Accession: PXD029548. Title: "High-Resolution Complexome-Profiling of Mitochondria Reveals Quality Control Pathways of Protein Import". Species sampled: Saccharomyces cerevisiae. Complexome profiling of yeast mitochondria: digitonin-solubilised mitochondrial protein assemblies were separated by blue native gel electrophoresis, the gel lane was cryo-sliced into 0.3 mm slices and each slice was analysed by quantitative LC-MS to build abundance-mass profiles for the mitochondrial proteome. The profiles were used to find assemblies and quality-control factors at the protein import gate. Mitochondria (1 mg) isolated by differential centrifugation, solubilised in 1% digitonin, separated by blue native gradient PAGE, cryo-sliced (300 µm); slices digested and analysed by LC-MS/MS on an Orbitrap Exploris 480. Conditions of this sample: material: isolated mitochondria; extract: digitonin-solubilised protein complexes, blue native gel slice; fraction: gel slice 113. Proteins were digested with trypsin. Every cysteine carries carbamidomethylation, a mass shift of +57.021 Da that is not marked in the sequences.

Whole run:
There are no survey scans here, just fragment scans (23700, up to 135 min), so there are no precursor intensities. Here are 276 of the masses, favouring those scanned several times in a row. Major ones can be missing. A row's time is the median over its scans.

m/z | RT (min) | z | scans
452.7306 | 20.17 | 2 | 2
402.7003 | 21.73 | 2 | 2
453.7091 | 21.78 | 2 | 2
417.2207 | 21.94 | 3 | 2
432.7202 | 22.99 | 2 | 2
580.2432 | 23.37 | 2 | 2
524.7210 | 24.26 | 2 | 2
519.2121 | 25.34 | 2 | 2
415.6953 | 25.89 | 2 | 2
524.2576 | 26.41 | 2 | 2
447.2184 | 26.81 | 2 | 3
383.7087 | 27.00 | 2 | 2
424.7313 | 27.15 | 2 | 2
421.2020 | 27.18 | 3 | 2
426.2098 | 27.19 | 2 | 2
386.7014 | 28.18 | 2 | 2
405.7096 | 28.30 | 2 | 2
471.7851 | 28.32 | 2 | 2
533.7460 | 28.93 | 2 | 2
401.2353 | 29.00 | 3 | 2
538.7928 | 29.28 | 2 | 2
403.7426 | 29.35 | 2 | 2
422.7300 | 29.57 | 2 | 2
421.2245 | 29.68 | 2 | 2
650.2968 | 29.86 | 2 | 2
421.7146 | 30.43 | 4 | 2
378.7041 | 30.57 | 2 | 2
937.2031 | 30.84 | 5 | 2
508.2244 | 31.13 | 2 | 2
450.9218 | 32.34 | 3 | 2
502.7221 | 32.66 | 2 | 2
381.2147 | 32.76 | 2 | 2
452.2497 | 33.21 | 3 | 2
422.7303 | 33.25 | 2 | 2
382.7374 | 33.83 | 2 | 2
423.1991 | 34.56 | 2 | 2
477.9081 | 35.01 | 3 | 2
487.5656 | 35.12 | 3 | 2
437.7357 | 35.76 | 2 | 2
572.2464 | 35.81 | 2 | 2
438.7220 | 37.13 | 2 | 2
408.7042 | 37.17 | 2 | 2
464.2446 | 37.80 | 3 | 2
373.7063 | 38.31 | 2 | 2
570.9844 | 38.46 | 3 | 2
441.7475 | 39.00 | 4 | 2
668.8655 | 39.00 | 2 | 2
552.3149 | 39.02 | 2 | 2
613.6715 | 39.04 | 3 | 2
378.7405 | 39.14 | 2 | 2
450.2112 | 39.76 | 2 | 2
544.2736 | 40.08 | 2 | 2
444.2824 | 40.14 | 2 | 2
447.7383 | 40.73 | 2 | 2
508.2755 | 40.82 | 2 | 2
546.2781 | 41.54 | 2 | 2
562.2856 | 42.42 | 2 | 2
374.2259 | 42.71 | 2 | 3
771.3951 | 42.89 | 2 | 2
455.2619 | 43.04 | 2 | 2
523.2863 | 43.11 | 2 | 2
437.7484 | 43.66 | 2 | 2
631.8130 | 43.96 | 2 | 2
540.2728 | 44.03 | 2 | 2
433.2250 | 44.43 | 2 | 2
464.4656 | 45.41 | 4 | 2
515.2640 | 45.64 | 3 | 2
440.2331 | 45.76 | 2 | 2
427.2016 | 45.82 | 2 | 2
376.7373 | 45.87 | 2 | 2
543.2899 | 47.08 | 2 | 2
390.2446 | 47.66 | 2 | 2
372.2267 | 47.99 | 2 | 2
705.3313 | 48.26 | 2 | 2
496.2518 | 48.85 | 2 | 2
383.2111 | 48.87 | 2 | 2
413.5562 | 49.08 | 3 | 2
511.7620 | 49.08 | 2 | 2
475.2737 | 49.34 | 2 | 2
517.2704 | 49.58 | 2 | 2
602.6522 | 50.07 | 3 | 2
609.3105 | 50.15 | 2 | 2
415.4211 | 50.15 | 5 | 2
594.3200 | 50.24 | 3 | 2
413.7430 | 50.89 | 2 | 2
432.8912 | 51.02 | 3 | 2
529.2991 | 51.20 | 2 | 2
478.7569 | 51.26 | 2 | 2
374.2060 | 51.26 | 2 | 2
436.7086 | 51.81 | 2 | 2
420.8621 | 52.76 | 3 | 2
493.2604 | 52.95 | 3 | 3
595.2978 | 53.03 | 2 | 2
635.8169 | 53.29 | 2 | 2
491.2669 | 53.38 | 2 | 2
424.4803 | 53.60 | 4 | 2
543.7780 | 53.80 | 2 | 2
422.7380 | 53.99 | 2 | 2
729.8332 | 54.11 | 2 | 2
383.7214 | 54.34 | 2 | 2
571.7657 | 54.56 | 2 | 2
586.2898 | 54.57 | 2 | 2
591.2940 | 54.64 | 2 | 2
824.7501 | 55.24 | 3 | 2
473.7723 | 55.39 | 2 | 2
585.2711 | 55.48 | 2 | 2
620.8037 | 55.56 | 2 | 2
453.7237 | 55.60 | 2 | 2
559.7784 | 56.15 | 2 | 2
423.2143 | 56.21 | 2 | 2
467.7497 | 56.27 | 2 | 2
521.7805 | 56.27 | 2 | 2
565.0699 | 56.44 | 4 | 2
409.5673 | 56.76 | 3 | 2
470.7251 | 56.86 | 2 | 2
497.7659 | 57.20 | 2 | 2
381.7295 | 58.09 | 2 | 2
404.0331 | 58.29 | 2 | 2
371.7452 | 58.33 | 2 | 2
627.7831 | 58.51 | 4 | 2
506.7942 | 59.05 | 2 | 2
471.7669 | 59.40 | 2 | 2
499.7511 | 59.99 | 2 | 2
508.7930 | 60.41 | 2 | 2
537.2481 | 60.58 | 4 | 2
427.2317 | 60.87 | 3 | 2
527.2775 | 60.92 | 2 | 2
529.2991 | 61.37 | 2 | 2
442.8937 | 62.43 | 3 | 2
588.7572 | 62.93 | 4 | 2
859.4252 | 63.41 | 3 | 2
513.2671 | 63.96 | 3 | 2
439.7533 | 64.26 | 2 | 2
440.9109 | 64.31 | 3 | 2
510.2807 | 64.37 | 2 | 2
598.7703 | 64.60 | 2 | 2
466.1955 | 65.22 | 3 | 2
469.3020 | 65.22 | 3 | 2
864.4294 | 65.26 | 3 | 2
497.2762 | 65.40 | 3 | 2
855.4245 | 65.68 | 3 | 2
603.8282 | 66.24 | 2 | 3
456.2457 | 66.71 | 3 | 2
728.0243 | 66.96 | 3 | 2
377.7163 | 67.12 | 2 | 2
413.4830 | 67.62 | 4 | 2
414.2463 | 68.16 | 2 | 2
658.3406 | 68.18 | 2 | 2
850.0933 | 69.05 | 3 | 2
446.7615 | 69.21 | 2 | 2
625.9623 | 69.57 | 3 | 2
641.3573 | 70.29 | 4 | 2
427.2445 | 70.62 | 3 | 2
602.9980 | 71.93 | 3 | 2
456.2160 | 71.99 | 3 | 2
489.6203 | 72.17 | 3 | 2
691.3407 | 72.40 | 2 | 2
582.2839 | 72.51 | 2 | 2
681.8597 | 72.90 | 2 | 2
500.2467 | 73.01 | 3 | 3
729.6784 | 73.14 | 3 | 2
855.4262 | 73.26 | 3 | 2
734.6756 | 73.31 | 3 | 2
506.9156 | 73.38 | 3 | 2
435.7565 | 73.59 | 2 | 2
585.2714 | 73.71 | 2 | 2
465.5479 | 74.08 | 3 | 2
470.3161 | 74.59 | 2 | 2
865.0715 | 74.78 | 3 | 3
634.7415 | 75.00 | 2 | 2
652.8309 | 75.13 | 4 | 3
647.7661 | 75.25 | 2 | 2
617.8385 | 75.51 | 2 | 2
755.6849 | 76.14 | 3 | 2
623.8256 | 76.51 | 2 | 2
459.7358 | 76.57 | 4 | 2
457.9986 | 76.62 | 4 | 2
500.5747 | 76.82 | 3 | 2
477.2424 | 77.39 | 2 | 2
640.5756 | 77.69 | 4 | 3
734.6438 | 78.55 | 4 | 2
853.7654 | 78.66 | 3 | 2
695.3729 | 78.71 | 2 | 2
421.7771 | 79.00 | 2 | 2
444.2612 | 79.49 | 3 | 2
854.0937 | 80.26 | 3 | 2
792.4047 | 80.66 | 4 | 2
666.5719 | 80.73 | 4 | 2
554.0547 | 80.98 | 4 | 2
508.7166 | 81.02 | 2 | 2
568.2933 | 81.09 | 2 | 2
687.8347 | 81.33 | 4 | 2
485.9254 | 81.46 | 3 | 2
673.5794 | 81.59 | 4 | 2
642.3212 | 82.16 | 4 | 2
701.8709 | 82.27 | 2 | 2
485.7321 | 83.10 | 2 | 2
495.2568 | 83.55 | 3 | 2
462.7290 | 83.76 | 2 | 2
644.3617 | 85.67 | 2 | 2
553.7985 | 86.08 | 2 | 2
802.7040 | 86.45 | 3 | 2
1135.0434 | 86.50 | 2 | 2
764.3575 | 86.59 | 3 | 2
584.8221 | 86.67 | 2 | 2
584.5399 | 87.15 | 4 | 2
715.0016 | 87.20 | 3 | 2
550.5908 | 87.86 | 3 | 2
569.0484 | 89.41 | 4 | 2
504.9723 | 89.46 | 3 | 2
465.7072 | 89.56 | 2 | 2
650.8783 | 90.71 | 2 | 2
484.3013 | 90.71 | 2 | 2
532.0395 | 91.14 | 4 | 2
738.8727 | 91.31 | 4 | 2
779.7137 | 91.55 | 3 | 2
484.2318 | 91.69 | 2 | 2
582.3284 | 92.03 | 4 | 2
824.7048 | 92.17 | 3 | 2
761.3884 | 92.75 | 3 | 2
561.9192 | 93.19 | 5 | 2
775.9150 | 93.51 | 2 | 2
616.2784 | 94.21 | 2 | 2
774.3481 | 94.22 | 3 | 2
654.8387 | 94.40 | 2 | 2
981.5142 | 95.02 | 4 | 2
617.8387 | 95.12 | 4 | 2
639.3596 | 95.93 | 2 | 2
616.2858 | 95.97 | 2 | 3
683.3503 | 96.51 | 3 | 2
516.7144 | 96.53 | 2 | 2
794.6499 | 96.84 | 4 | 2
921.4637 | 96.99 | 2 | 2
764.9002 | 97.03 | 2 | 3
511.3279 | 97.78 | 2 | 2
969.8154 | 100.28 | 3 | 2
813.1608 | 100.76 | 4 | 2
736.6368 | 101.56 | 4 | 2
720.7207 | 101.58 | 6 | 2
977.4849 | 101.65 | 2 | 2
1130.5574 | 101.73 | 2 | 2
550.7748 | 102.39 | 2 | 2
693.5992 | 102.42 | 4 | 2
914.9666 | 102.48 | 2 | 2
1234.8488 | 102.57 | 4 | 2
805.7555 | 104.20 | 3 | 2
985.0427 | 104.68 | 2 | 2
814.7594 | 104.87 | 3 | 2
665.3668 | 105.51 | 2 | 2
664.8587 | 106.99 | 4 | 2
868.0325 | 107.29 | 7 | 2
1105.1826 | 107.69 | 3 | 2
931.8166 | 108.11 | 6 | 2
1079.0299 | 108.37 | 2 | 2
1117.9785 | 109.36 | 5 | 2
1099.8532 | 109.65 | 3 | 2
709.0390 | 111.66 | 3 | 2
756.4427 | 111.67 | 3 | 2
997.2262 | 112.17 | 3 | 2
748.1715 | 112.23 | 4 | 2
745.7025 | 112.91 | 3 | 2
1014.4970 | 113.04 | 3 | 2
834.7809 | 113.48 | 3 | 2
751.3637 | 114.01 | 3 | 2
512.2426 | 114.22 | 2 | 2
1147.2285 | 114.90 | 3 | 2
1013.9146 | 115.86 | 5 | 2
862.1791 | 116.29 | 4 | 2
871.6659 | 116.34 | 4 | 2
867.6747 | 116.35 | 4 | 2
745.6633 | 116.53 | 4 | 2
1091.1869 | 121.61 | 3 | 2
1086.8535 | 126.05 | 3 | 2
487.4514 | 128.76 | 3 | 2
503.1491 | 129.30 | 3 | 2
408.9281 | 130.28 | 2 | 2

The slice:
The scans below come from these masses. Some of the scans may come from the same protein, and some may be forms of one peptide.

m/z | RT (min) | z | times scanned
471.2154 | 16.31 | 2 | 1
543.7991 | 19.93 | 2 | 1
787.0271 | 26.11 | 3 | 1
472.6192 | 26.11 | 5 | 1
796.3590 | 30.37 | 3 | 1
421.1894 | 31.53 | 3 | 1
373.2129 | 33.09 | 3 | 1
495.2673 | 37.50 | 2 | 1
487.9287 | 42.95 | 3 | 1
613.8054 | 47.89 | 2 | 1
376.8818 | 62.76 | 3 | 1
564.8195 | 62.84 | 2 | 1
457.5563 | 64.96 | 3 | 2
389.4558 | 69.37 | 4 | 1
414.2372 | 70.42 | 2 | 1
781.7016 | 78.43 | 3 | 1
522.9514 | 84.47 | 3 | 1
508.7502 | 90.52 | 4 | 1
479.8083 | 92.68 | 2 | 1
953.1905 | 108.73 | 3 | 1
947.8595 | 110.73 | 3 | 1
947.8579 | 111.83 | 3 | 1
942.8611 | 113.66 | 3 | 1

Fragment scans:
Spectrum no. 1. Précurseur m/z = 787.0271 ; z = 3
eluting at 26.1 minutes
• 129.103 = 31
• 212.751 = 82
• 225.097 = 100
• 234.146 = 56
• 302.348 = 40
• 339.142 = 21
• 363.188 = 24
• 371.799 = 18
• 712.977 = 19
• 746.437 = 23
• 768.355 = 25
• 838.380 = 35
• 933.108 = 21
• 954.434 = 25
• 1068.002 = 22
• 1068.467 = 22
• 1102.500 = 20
Peptide candidates:
- SHNDNQKPKEDVESTTDAESK, high, 90%
From: Large ribosomal subunit protein uL10m (MRPL11, P36521)
Annotated peaks: {"y2": 234.15, "y3": 363.19, "y8": 838.38, "y14^2": 768.36, "y19^2": 1068.00, "b2": 225.10, "b3": 339.14, "y1-H2O": 129.10, "b17-H2O^2": 954.43}

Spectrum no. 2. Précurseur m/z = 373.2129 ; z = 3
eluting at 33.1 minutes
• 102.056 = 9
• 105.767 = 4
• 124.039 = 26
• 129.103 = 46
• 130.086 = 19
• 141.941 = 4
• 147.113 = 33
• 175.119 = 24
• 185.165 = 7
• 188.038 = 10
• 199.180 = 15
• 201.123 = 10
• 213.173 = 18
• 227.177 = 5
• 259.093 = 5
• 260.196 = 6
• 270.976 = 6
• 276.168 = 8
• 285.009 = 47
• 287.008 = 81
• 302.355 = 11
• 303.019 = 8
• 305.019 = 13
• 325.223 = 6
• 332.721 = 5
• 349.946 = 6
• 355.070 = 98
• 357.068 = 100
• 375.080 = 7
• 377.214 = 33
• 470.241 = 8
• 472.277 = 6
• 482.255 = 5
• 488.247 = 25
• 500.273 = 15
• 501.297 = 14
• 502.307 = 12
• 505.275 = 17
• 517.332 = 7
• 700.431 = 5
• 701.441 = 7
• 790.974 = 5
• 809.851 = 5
Peptide candidates:
- KIEEIQTTR, very high, 99%
From: Glycerol-3-phosphate O-acyltransferase 2 (GPT2, P36148)
Annotated peaks: {"y1": 175.12, "y2": 276.17, "y3": 377.21, "y4": 505.28, "b4": 500.27, "y4-NH3": 488.25, "a4": 472.28, "imm. E": 102.06}

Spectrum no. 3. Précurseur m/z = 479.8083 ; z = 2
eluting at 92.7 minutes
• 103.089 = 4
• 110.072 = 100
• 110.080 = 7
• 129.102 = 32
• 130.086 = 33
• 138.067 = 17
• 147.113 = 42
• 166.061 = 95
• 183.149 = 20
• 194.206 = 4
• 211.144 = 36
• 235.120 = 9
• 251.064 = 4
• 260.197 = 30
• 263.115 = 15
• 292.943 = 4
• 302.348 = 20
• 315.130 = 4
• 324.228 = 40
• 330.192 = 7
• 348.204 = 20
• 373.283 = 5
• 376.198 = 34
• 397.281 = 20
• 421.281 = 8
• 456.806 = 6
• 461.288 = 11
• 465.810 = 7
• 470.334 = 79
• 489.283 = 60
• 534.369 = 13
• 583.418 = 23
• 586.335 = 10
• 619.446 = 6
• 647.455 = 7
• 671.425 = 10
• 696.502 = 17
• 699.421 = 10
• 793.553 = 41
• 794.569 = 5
Peptide candidates:
- (fo)-HPLLPLLK, high, 90%
From: Large ribosomal subunit protein uL10m (MRPL11, P36521)
Annotated peaks: {"y1": 147.11, "y2": 260.20, "y3": 373.28, "y4": 470.33, "y5": 583.42, "y6": 696.50, "y7": 793.55, "y7^2": 397.28, "b1": 166.06, "b2": 263.12, "b3": 376.20, "b4": 489.28, "b5": 586.34, "b6": 699.42, "y1-H2O": 129.10, "y1-NH3": 130.09, "a1": 138.07, "a2": 235.12, "a3": 348.20, "a4": 461.29, "a6": 671.43, "int. PL-CO": 183.15, "int. PL": 211.14, "int. PLL": 324.23, "int. PLLP": 421.28, "int. PLLPL": 534.37, "imm. H": 110.07}

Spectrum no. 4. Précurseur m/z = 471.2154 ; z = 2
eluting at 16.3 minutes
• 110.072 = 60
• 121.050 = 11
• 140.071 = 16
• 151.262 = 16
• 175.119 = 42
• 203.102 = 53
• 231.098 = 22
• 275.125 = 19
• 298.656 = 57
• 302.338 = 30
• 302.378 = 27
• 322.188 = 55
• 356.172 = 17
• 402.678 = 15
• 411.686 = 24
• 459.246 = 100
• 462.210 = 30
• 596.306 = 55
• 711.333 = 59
Peptide candidates:
- TEDHHFR, very high, 99%
From: Large ribosomal subunit protein uL10m (MRPL11, P36521)
Annotated peaks: {"y1": 175.12, "y2": 322.19, "y3": 459.25, "y4": 596.31, "y4^2": 298.66, "y5": 711.33, "y5^2": 356.17, "b2": 231.10, "y6-H2O^2": 411.69, "a2": 203.10, "precursor-H2O^2": 462.21, "int. HH": 275.13, "imm. H": 110.07}

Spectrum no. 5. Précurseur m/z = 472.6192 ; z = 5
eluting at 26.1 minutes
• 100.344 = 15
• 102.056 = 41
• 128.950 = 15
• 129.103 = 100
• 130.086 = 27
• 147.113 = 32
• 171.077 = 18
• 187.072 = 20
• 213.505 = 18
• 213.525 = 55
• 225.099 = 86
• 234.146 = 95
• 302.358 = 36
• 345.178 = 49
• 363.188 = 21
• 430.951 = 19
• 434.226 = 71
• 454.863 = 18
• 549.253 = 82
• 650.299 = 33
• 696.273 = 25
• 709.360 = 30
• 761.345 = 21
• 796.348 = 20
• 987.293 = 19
Same neutral mass as scan 1, in a different charge state and at about the same time. Recurring here: scan 1's b2, y2 and y3.
Peptide candidates:
- SHNDNQKPKEDVESTTDAESK, high, 90%
From: Large ribosomal subunit protein uL10m (MRPL11, P36521)
Annotated peaks: {"y1": 147.11, "y2": 234.15, "y3": 363.19, "y4": 434.23, "y5": 549.25, "y6": 650.30, "b2": 225.10, "b6": 696.27, "b13^2": 761.35, "y1-H2O": 129.10, "y1-NH3": 130.09, "y3-H2O": 345.18, "b14-NH3^2": 796.35, "int. DA": 187.07, "imm. E": 102.06}

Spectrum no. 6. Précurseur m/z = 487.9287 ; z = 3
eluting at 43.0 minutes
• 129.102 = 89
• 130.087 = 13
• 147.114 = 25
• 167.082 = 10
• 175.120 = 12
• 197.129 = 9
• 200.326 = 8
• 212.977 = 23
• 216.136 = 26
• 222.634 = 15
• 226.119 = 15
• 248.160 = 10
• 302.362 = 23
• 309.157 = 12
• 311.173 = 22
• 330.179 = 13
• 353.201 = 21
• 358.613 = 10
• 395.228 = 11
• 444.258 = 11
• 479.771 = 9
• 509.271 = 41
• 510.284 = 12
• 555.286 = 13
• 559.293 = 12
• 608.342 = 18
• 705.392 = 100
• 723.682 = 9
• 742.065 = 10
Peptide candidates:
- SKNPQTTPVNFTK, very high, 99%
From: Glycerol-3-phosphate O-acyltransferase 2 (GPT2, P36148)
Annotated peaks: {"y1": 147.11, "y2": 248.16, "y3": 395.23, "y4": 509.27, "y5": 608.34, "y6": 705.39, "y6^2": 353.20, "b2": 216.14, "b3": 330.18, "b5": 555.29, "y1-H2O": 129.10, "y1-NH3": 130.09, "int. PV": 197.13, "int. PQ": 226.12, "int. PVN": 311.17}

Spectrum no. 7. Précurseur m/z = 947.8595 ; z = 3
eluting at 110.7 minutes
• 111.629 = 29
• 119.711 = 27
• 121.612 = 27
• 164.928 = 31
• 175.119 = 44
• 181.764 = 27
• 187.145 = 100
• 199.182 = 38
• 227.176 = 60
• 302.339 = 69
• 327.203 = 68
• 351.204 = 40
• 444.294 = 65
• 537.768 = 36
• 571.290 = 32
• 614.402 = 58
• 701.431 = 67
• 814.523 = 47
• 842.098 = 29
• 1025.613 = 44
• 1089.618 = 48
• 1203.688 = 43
Peptide candidates:
- TLPTKPEMQSQLVSVLQM(ox)LSGLGLVR, low, 55%
From: Large ribosomal subunit protein uL10m (MRPL11, P36521), if the peptide is right
Annotated peaks: {"y1": 175.12, "y4": 444.29, "y6": 614.40, "y7": 701.43, "y8": 814.52, "y10": 1089.62, "y10-CH4SO": 1025.61, "a2": 187.15, "int. PTK": 327.20}

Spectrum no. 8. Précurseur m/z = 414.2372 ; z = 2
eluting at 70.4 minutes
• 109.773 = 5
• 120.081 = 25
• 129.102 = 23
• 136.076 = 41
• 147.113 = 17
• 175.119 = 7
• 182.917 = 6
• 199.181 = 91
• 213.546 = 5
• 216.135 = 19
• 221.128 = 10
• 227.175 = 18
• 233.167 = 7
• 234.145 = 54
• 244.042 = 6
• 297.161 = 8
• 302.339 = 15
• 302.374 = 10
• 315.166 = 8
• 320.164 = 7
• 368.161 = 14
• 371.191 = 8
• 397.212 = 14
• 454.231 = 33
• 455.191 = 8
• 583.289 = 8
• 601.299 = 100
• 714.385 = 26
Peptide candidates:
- LLFGYSK, very high, 99%
From: Glycerol-3-phosphate O-acyltransferase 2 (GPT2, P36148)
Annotated peaks: {"y1": 147.11, "y2": 234.15, "y3": 397.21, "y4": 454.23, "y5": 601.30, "y6": 714.39, "b2": 227.18, "y1-H2O": 129.10, "y2-H2O": 216.14, "y5-H2O": 583.29, "a2": 199.18, "int. FGY": 368.16, "int. FGYS": 455.19, "imm. F": 120.08, "imm. Y": 136.08}

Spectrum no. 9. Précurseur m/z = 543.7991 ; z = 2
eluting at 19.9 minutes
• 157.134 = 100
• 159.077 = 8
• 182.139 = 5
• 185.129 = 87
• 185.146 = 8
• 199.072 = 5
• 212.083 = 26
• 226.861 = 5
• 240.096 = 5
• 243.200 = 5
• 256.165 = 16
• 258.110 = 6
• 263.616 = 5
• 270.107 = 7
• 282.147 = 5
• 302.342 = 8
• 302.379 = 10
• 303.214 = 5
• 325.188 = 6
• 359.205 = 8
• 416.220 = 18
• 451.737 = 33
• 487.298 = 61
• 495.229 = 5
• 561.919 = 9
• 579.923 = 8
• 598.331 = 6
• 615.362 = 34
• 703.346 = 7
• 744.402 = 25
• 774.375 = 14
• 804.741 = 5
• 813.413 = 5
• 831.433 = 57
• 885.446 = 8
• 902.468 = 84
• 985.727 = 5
Peptide candidates:
- ALASEQPSRK, very high, 99%
From: Large ribosomal subunit protein uL10m (MRPL11, P36521)
Annotated peaks: {"y2": 303.21, "y4": 487.30, "y5": 615.36, "y6": 744.40, "y7": 831.43, "y7^2": 416.22, "y8": 902.47, "y8^2": 451.74, "b2": 185.13, "b3": 256.17, "y5-NH3": 598.33, "y8-NH3": 885.45, "b4-H2O": 325.19, "a2": 157.13, "int. AS": 159.08, "int. EQ-H2O": 240.10, "int. EQ": 258.11}

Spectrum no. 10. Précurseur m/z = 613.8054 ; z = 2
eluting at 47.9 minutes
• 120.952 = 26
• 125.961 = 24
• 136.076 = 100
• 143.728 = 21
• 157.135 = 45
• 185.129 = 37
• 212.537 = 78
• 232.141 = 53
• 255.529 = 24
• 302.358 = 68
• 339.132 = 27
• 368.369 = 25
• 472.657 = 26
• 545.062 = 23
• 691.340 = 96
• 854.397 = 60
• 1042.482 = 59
Peptide candidates:
- LASTYSIDNSR, high, 90%
From: Protein SUR7 (SUR7, P54003)
Annotated peaks: {"y6": 691.34, "y7": 854.40, "y9": 1042.48, "b2": 185.13, "a2": 157.14, "imm. Y": 136.08}

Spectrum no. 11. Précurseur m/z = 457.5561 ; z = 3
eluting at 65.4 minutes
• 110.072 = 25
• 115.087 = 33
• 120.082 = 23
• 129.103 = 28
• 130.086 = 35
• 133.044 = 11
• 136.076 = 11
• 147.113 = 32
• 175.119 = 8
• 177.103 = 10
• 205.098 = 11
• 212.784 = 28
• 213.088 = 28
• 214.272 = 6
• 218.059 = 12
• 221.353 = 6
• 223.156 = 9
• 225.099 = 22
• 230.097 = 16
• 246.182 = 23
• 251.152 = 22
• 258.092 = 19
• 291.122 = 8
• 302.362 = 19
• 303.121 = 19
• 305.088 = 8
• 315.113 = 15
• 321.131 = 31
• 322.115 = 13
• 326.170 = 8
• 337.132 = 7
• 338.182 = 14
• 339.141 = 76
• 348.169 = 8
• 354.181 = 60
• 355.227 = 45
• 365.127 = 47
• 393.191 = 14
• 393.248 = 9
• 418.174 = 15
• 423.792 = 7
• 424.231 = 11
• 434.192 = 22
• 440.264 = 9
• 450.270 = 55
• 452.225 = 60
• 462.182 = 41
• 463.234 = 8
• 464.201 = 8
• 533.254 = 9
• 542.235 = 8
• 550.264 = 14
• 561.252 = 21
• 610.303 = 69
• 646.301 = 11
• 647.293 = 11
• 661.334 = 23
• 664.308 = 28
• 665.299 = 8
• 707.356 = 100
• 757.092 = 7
Peptide candidates:
- NSHLPDPCGFVK, very high, 99%
From: Large ribosomal subunit protein uL10m (MRPL11, P36521)
Annotated peaks: {"y1": 147.11, "y2": 246.18, "y3": 393.25, "y4": 450.27, "y5": 610.30, "y6": 707.36, "y6^2": 354.18, "b3": 339.14, "b4": 452.23, "b6": 664.31, "y1-H2O": 129.10, "y1-NH3": 130.09, "b3-H2O": 321.13, "b3-NH3": 322.12, "b6-H2O": 646.30, "a4": 424.23, "int. GF-CO": 177.10, "int. GF": 205.10, "int. PD": 213.09, "int. CG": 218.06, "int. HL-CO": 223.16, "int. SH": 225.10, "int. PC-CO": 230.10, "int. HL": 251.15, "int. PC": 258.09, "int. PCG": 315.11, "int. LPD": 326.17, "int. SHL": 338.18, "int. CGF": 365.13, "int. PCGF": 462.18, "int. HLPD": 463.23, "int. PCGFV": 561.25, "imm. H": 110.07, "imm. F": 120.08, "imm. C(cam)": 133.04}

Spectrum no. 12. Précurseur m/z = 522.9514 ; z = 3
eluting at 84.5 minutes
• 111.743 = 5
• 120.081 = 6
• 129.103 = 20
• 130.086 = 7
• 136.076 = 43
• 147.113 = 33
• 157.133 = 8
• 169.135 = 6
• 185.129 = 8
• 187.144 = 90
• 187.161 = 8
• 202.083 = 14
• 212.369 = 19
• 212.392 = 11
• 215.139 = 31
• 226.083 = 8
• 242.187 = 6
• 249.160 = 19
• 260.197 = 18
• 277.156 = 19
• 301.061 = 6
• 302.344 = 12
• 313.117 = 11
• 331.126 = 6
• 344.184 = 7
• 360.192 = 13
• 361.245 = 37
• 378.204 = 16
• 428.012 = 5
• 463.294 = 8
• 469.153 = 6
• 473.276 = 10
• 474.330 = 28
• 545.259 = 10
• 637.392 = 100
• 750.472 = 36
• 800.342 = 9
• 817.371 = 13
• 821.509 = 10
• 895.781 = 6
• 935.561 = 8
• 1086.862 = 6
Peptide candidates:
- TLENSSNALYLTLK, very high, 99%
From: Large ribosomal subunit protein uL10m (MRPL11, P36521)
Annotated peaks: {"y1": 147.11, "y2": 260.20, "y3": 361.25, "y4": 474.33, "y5": 637.39, "y6": 750.47, "y7": 821.51, "y8": 935.56, "b2": 215.14, "b3": 344.18, "b5": 545.26, "b8": 817.37, "y1-H2O": 129.10, "y1-NH3": 130.09, "y2-H2O": 242.19, "b8-NH3": 800.34, "a2": 187.14, "int. AL-CO": 157.13, "int. AL": 185.13, "int. NS": 202.08, "int. LY-CO": 249.16, "int. LY": 277.16, "int. ENS-H2O": 313.12, "int. ENS": 331.13, "int. YLT-H2O": 360.19, "int. YLT": 378.20, "imm. Y": 136.08}

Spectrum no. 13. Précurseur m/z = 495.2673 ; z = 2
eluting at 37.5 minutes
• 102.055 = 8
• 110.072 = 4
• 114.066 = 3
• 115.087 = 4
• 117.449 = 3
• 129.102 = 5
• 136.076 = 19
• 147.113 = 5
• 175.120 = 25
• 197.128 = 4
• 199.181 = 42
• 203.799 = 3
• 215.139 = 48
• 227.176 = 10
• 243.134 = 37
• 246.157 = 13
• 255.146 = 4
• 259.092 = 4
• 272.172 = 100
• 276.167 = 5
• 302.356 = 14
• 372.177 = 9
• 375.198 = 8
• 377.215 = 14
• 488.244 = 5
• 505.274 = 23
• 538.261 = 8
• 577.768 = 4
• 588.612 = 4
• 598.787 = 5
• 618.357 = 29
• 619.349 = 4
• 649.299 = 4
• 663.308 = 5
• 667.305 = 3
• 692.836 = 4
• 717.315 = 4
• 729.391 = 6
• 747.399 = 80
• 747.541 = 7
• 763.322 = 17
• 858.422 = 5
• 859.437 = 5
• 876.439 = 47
Against scan 2, the neutral mass is about 128.10 Da lighter. Recurring here: scan 2's y1, y2, y3 and y4. Moved by the same mass: scan 2's b4 to 372.18 (b3 here).
Peptide candidates:
- IEEIQTTR, very high, 99%
From: Glycerol-3-phosphate O-acyltransferase 2 (GPT2, P36148)
Annotated peaks: {"y1": 175.12, "y2": 276.17, "y3": 377.22, "y4": 505.27, "y5": 618.36, "y6": 747.40, "y7": 876.44, "b2": 243.13, "b3": 372.18, "y4-NH3": 488.24, "y6-H2O": 729.39, "y7-H2O": 858.42, "a2": 215.14, "int. EE": 259.09, "imm. E": 102.06}

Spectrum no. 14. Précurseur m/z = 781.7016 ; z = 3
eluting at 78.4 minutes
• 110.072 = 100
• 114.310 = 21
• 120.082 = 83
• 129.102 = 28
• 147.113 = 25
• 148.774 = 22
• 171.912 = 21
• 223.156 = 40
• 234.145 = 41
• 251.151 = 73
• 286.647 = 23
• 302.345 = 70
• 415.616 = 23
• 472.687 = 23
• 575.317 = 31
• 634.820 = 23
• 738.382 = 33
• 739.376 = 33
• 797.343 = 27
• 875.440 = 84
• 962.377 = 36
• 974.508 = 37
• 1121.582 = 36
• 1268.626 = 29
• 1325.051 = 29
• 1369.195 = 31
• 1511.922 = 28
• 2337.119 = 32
Peptide candidates:
- HLM(ox)ENSSM(ox)IFFVHYNNLSK, very high, 99%
From: Large ribosomal subunit protein uL10m (MRPL11, P36521)
Annotated peaks: {"y1": 147.11, "y2": 234.15, "y5": 575.32, "y6": 738.38, "y7": 875.44, "y8": 974.51, "y9": 1121.58, "y10^2": 634.82, "b2": 251.15, "b8": 962.38, "y1-H2O": 129.10, "b8-H2O^2": 472.69, "a2": 223.16, "imm. H": 110.07, "imm. F": 120.08}

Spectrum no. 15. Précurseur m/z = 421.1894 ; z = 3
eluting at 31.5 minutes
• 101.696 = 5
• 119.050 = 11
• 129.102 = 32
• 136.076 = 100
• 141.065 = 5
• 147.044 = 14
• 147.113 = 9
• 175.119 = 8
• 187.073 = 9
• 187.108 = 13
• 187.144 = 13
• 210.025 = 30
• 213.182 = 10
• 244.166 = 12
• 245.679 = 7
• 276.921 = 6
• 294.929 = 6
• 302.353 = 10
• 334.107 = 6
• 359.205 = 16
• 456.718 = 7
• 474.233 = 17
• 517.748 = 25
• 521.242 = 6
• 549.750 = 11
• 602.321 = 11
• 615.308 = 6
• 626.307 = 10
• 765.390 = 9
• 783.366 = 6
Peptide candidates:
- YGEM(ox)YKDSPR, very high, 99%
From: Glycerol-3-phosphate O-acyltransferase 2 (GPT2, P36148)
Annotated peaks: {"y1": 175.12, "y3": 359.21, "y4": 474.23, "y5": 602.32, "y6": 765.39, "y7^2": 456.72, "y8^2": 521.24, "y9^2": 549.75, "y9-CH4SO^2": 517.75, "int. GE": 187.07, "int. GEM(ox)": 334.11, "imm. Y": 136.08}

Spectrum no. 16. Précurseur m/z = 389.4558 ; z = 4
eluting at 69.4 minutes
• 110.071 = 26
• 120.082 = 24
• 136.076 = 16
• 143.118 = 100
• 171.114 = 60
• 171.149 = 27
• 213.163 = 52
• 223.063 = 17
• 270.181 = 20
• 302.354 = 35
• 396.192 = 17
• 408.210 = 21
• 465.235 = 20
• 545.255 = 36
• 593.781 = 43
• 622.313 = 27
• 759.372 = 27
Peptide candidates:
- VAVVPCGLHYFHR, very high, 99%
From: Glycerol-3-phosphate O-acyltransferase 2 (GPT2, P36148)
Annotated peaks: {"y4": 622.31, "y5": 759.37, "y7^2": 465.24, "y8^2": 545.26, "y9^2": 593.78, "y9^3": 396.19, "b2": 171.11, "b3": 270.18, "a2": 143.12, "imm. H": 110.07, "imm. F": 120.08, "imm. Y": 136.08}

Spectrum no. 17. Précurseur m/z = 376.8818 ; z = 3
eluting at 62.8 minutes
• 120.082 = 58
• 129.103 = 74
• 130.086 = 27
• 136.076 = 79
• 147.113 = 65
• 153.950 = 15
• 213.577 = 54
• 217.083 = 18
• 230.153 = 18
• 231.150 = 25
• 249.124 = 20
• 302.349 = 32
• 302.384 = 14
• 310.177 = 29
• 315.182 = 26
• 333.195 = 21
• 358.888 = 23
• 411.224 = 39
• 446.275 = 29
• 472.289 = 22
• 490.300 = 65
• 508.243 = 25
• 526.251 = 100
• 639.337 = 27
Peptide candidates:
- KTFLIDTYK, very high, 99%
From: Large ribosomal subunit protein uL10m (MRPL11, P36521)
Annotated peaks: {"y1": 147.11, "y2": 310.18, "y3": 411.22, "y4": 526.25, "y5": 639.34, "b2": 230.15, "b4": 490.30, "y1-H2O": 129.10, "y1-NH3": 130.09, "y4-H2O": 508.24, "b4-H2O": 472.29, "int. DT": 217.08, "int. TF": 249.12, "imm. F": 120.08, "imm. Y": 136.08}

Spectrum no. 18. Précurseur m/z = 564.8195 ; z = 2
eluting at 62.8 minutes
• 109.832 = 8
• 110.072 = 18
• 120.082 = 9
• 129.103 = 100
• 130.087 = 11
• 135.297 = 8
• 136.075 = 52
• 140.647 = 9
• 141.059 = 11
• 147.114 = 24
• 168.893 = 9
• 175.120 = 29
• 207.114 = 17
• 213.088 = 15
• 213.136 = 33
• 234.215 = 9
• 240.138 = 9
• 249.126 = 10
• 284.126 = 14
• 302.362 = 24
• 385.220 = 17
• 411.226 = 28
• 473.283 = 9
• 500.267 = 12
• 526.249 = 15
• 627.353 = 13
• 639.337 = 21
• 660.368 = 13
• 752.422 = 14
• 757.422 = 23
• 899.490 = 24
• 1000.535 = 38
The same neutral mass as scan 17, in a different charge state and at about the same time. Shared peaks include that scan's y1, y3, y4 and y5.
Peptide candidates:
- KTFLIDTYK, very high, 99%
From: Large ribosomal subunit protein uL10m (MRPL11, P36521)
Annotated peaks: {"y1": 147.11, "y3": 411.23, "y4": 526.25, "y5": 639.34, "y6": 752.42, "y7": 899.49, "y8": 1000.54, "y1-H2O": 129.10, "y1-NH3": 130.09, "b4-NH3": 473.28, "imm. F": 120.08, "imm. Y": 136.08}

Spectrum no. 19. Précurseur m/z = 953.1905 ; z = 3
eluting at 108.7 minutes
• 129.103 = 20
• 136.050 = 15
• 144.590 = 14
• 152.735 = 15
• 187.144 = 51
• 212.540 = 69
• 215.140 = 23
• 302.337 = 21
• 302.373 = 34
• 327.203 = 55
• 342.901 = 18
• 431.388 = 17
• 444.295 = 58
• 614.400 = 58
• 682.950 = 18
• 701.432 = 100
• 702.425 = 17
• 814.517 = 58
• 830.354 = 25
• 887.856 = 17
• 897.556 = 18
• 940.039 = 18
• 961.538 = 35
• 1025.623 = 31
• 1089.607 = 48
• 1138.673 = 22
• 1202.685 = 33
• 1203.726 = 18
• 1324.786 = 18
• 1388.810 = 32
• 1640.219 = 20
Peptide candidates:
- TLPTKPEM(ox)QSQLVSVLQM(ox)LSGLGLVR, high, 90%
From: Large ribosomal subunit protein uL10m (MRPL11, P36521)
Annotated peaks: {"y4": 444.30, "y6": 614.40, "y7": 701.43, "y8": 814.52, "y9": 961.54, "y10": 1089.61, "y11": 1202.69, "y13": 1388.81, "b2": 215.14, "y9-CH4SO": 897.56, "a2": 187.14, "int. PTK": 327.20}

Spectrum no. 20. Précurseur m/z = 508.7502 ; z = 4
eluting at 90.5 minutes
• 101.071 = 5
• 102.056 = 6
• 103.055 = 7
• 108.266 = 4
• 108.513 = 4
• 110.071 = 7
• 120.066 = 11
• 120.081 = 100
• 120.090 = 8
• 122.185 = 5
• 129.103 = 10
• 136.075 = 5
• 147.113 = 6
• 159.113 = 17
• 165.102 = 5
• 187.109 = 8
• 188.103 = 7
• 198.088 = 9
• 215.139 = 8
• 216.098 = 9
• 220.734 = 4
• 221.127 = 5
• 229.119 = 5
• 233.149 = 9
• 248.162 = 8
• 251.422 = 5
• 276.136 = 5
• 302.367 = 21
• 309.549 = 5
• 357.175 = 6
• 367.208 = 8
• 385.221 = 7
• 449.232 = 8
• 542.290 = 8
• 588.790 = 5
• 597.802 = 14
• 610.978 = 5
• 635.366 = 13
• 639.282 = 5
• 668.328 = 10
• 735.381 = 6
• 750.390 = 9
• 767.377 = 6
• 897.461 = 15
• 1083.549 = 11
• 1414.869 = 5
Peptide candidates:
- IDNTETFQSVFDHLHTK, very high, 99%
From: Glycerol-3-phosphate O-acyltransferase 2 (GPT2, P36148)
Annotated peaks: {"y1": 147.11, "y2": 248.16, "y3": 385.22, "y5": 635.37, "y6": 750.39, "y7": 897.46, "y7^2": 449.23, "y9": 1083.55, "y9^2": 542.29, "b2": 229.12, "y1-H2O": 129.10, "y3-H2O": 367.21, "y10-NH3^2": 597.80, "int. SV-CO": 159.11, "int. SV": 187.11, "int. NT-CO": 188.10, "int. NT-H2O": 198.09, "int. NT": 216.10, "int. FQ": 276.14, "imm. Q": 101.07, "imm. E": 102.06, "imm. H": 110.07, "imm. F": 120.08}

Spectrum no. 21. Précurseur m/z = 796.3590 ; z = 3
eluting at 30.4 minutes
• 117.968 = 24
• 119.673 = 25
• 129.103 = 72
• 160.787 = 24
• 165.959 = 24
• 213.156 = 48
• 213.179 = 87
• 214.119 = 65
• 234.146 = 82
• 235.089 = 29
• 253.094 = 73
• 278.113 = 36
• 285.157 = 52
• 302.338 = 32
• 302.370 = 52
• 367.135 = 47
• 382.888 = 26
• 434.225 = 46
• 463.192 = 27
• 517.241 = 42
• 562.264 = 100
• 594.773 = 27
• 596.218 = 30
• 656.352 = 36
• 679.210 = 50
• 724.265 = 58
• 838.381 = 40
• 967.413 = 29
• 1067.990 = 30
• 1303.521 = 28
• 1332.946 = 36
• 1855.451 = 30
Peptide candidates:
- (fo)-SHNDNQKPKEDVESTTDAESK, very low, 30%
- S(fo)HNDNQKPKEDVESTTDAESK, very low, 5%
From: Large ribosomal subunit protein uL10m (MRPL11, P36521), if the peptide is right
Annotated peaks, taking the likeliest candidate: {"y2": 234.15, "y4": 434.23, "y8": 838.38, "y9": 967.41, "y19^2": 1067.99, "b2": 253.09, "b3": 367.14, "b6": 724.27, "y1-H2O": 129.10, "b10-H2O^2": 594.77}

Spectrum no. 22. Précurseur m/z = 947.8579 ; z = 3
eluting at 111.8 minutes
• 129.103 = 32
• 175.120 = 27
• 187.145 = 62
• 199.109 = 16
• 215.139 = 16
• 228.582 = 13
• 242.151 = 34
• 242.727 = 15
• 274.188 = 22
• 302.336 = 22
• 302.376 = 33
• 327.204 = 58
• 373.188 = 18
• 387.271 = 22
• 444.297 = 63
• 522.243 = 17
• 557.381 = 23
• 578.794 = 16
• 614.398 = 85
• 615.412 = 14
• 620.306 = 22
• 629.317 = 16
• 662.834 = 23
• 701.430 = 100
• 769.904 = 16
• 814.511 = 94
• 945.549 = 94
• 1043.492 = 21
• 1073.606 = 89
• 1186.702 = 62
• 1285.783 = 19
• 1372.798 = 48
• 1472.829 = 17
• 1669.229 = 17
Compared with scan 19, the neutral mass is about 16.00 Da lighter. Recurring here: that scan's b2, y4, y6, y7 and y8. Shifted by that mass: scan 19's y9 to 945.55, y10 to 1073.61, y11 to 1186.70, y13 to 1372.80.
Peptide candidates:
- TLPTKPEM(ox)QSQLVSVLQMLSGLGLVR, very high, 99%
From: Large ribosomal subunit protein uL10m (MRPL11, P36521)
Annotated peaks: {"y1": 175.12, "y2": 274.19, "y3": 387.27, "y4": 444.30, "y5": 557.38, "y6": 614.40, "y7": 701.43, "y8": 814.51, "y9": 945.55, "y10": 1073.61, "y11": 1186.70, "y12": 1285.78, "y13": 1372.80, "b2": 215.14, "b11^2": 629.32, "b11-H2O^2": 620.31, "b14-H2O^2": 769.90, "a2": 187.15, "int. PT": 199.11, "int. QL": 242.15, "int. PTK": 327.20, "int. LQM": 373.19}

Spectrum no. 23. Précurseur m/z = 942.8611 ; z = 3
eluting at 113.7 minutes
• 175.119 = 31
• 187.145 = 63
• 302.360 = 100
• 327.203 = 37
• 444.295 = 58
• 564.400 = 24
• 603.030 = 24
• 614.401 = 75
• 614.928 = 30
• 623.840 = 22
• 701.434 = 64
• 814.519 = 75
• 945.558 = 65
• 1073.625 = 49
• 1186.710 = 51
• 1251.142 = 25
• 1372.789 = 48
Peptide candidates:
- TLPTKPEMQSQLVSVLQMLSGLGLVR with an M+1 precursor, high, 90%
From: Large ribosomal subunit protein uL10m (MRPL11, P36521)
Annotated peaks: {"y1": 175.12, "y4": 444.30, "y6": 614.40, "y7": 701.43, "y8": 814.52, "y9": 945.56, "y10": 1073.63, "y11": 1186.71, "a2": 187.15, "int. PTK": 327.20}

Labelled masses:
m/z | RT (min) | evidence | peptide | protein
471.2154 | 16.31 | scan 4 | TEDHHFR | MRPL11
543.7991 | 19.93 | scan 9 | ALASEQPSRK | MRPL11
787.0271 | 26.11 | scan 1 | SHNDNQKPKEDVESTTDAESK | MRPL11
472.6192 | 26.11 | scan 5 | SHNDNQKPKEDVESTTDAESK | MRPL11
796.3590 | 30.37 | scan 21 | (fo)-SHNDNQKPKEDVESTTDAESK (only a guess) | MRPL11, if the peptide is right
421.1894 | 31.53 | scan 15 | YGEM(ox)YKDSPR | GPT2
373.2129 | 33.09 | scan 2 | KIEEIQTTR | GPT2
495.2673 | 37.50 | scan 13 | IEEIQTTR | GPT2
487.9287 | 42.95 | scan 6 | SKNPQTTPVNFTK | GPT2
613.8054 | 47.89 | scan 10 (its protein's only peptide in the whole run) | LASTYSIDNSR | SUR7 (rests on one peptide)
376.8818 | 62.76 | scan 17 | KTFLIDTYK | MRPL11
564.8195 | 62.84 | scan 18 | KTFLIDTYK | MRPL11
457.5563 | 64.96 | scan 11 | NSHLPDPCGFVK | MRPL11
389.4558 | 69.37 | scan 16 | VAVVPCGLHYFHR | GPT2
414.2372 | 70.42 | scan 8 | LLFGYSK | GPT2
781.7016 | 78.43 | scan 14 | HLM(ox)ENSSM(ox)IFFVHYNNLSK | MRPL11
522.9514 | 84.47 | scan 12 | TLENSSNALYLTLK | MRPL11
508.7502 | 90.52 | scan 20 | IDNTETFQSVFDHLHTK | GPT2
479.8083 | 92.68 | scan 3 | (fo)-HPLLPLLK | MRPL11
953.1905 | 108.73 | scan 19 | TLPTKPEM(ox)QSQLVSVLQM(ox)LSGLGLVR | MRPL11
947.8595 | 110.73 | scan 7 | TLPTKPEMQSQLVSVLQM(ox)LSGLGLVR (uncertain) | MRPL11, if the peptide is right
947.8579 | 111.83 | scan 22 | TLPTKPEM(ox)QSQLVSVLQMLSGLGLVR | MRPL11
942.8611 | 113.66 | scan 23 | TLPTKPEMQSQLVSVLQMLSGLGLVR with an M+1 precursor | MRPL11

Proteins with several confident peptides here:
- Scans 1, 3, 4, 5, 9, 11, 12, 14, 17, 18, 19, 22 and 23: 9 peptides of Large ribosomal subunit protein uL10m (MRPL11, P36521). These scans cover residues 32-41, 50-84, 108-119, 127-134 and 186-246 of its 249 residues. Scans 7 and 21 may belong here too.
- Scans 2, 6, 8, 13, 15, 16 and 20: 7 peptides of Glycerol-3-phosphate O-acyltransferase 2 (GPT2, P36148). These scans cover residues 167-179, 236-252, 292-304, 325-334, 390-396 and 584-592 of its 743 residues.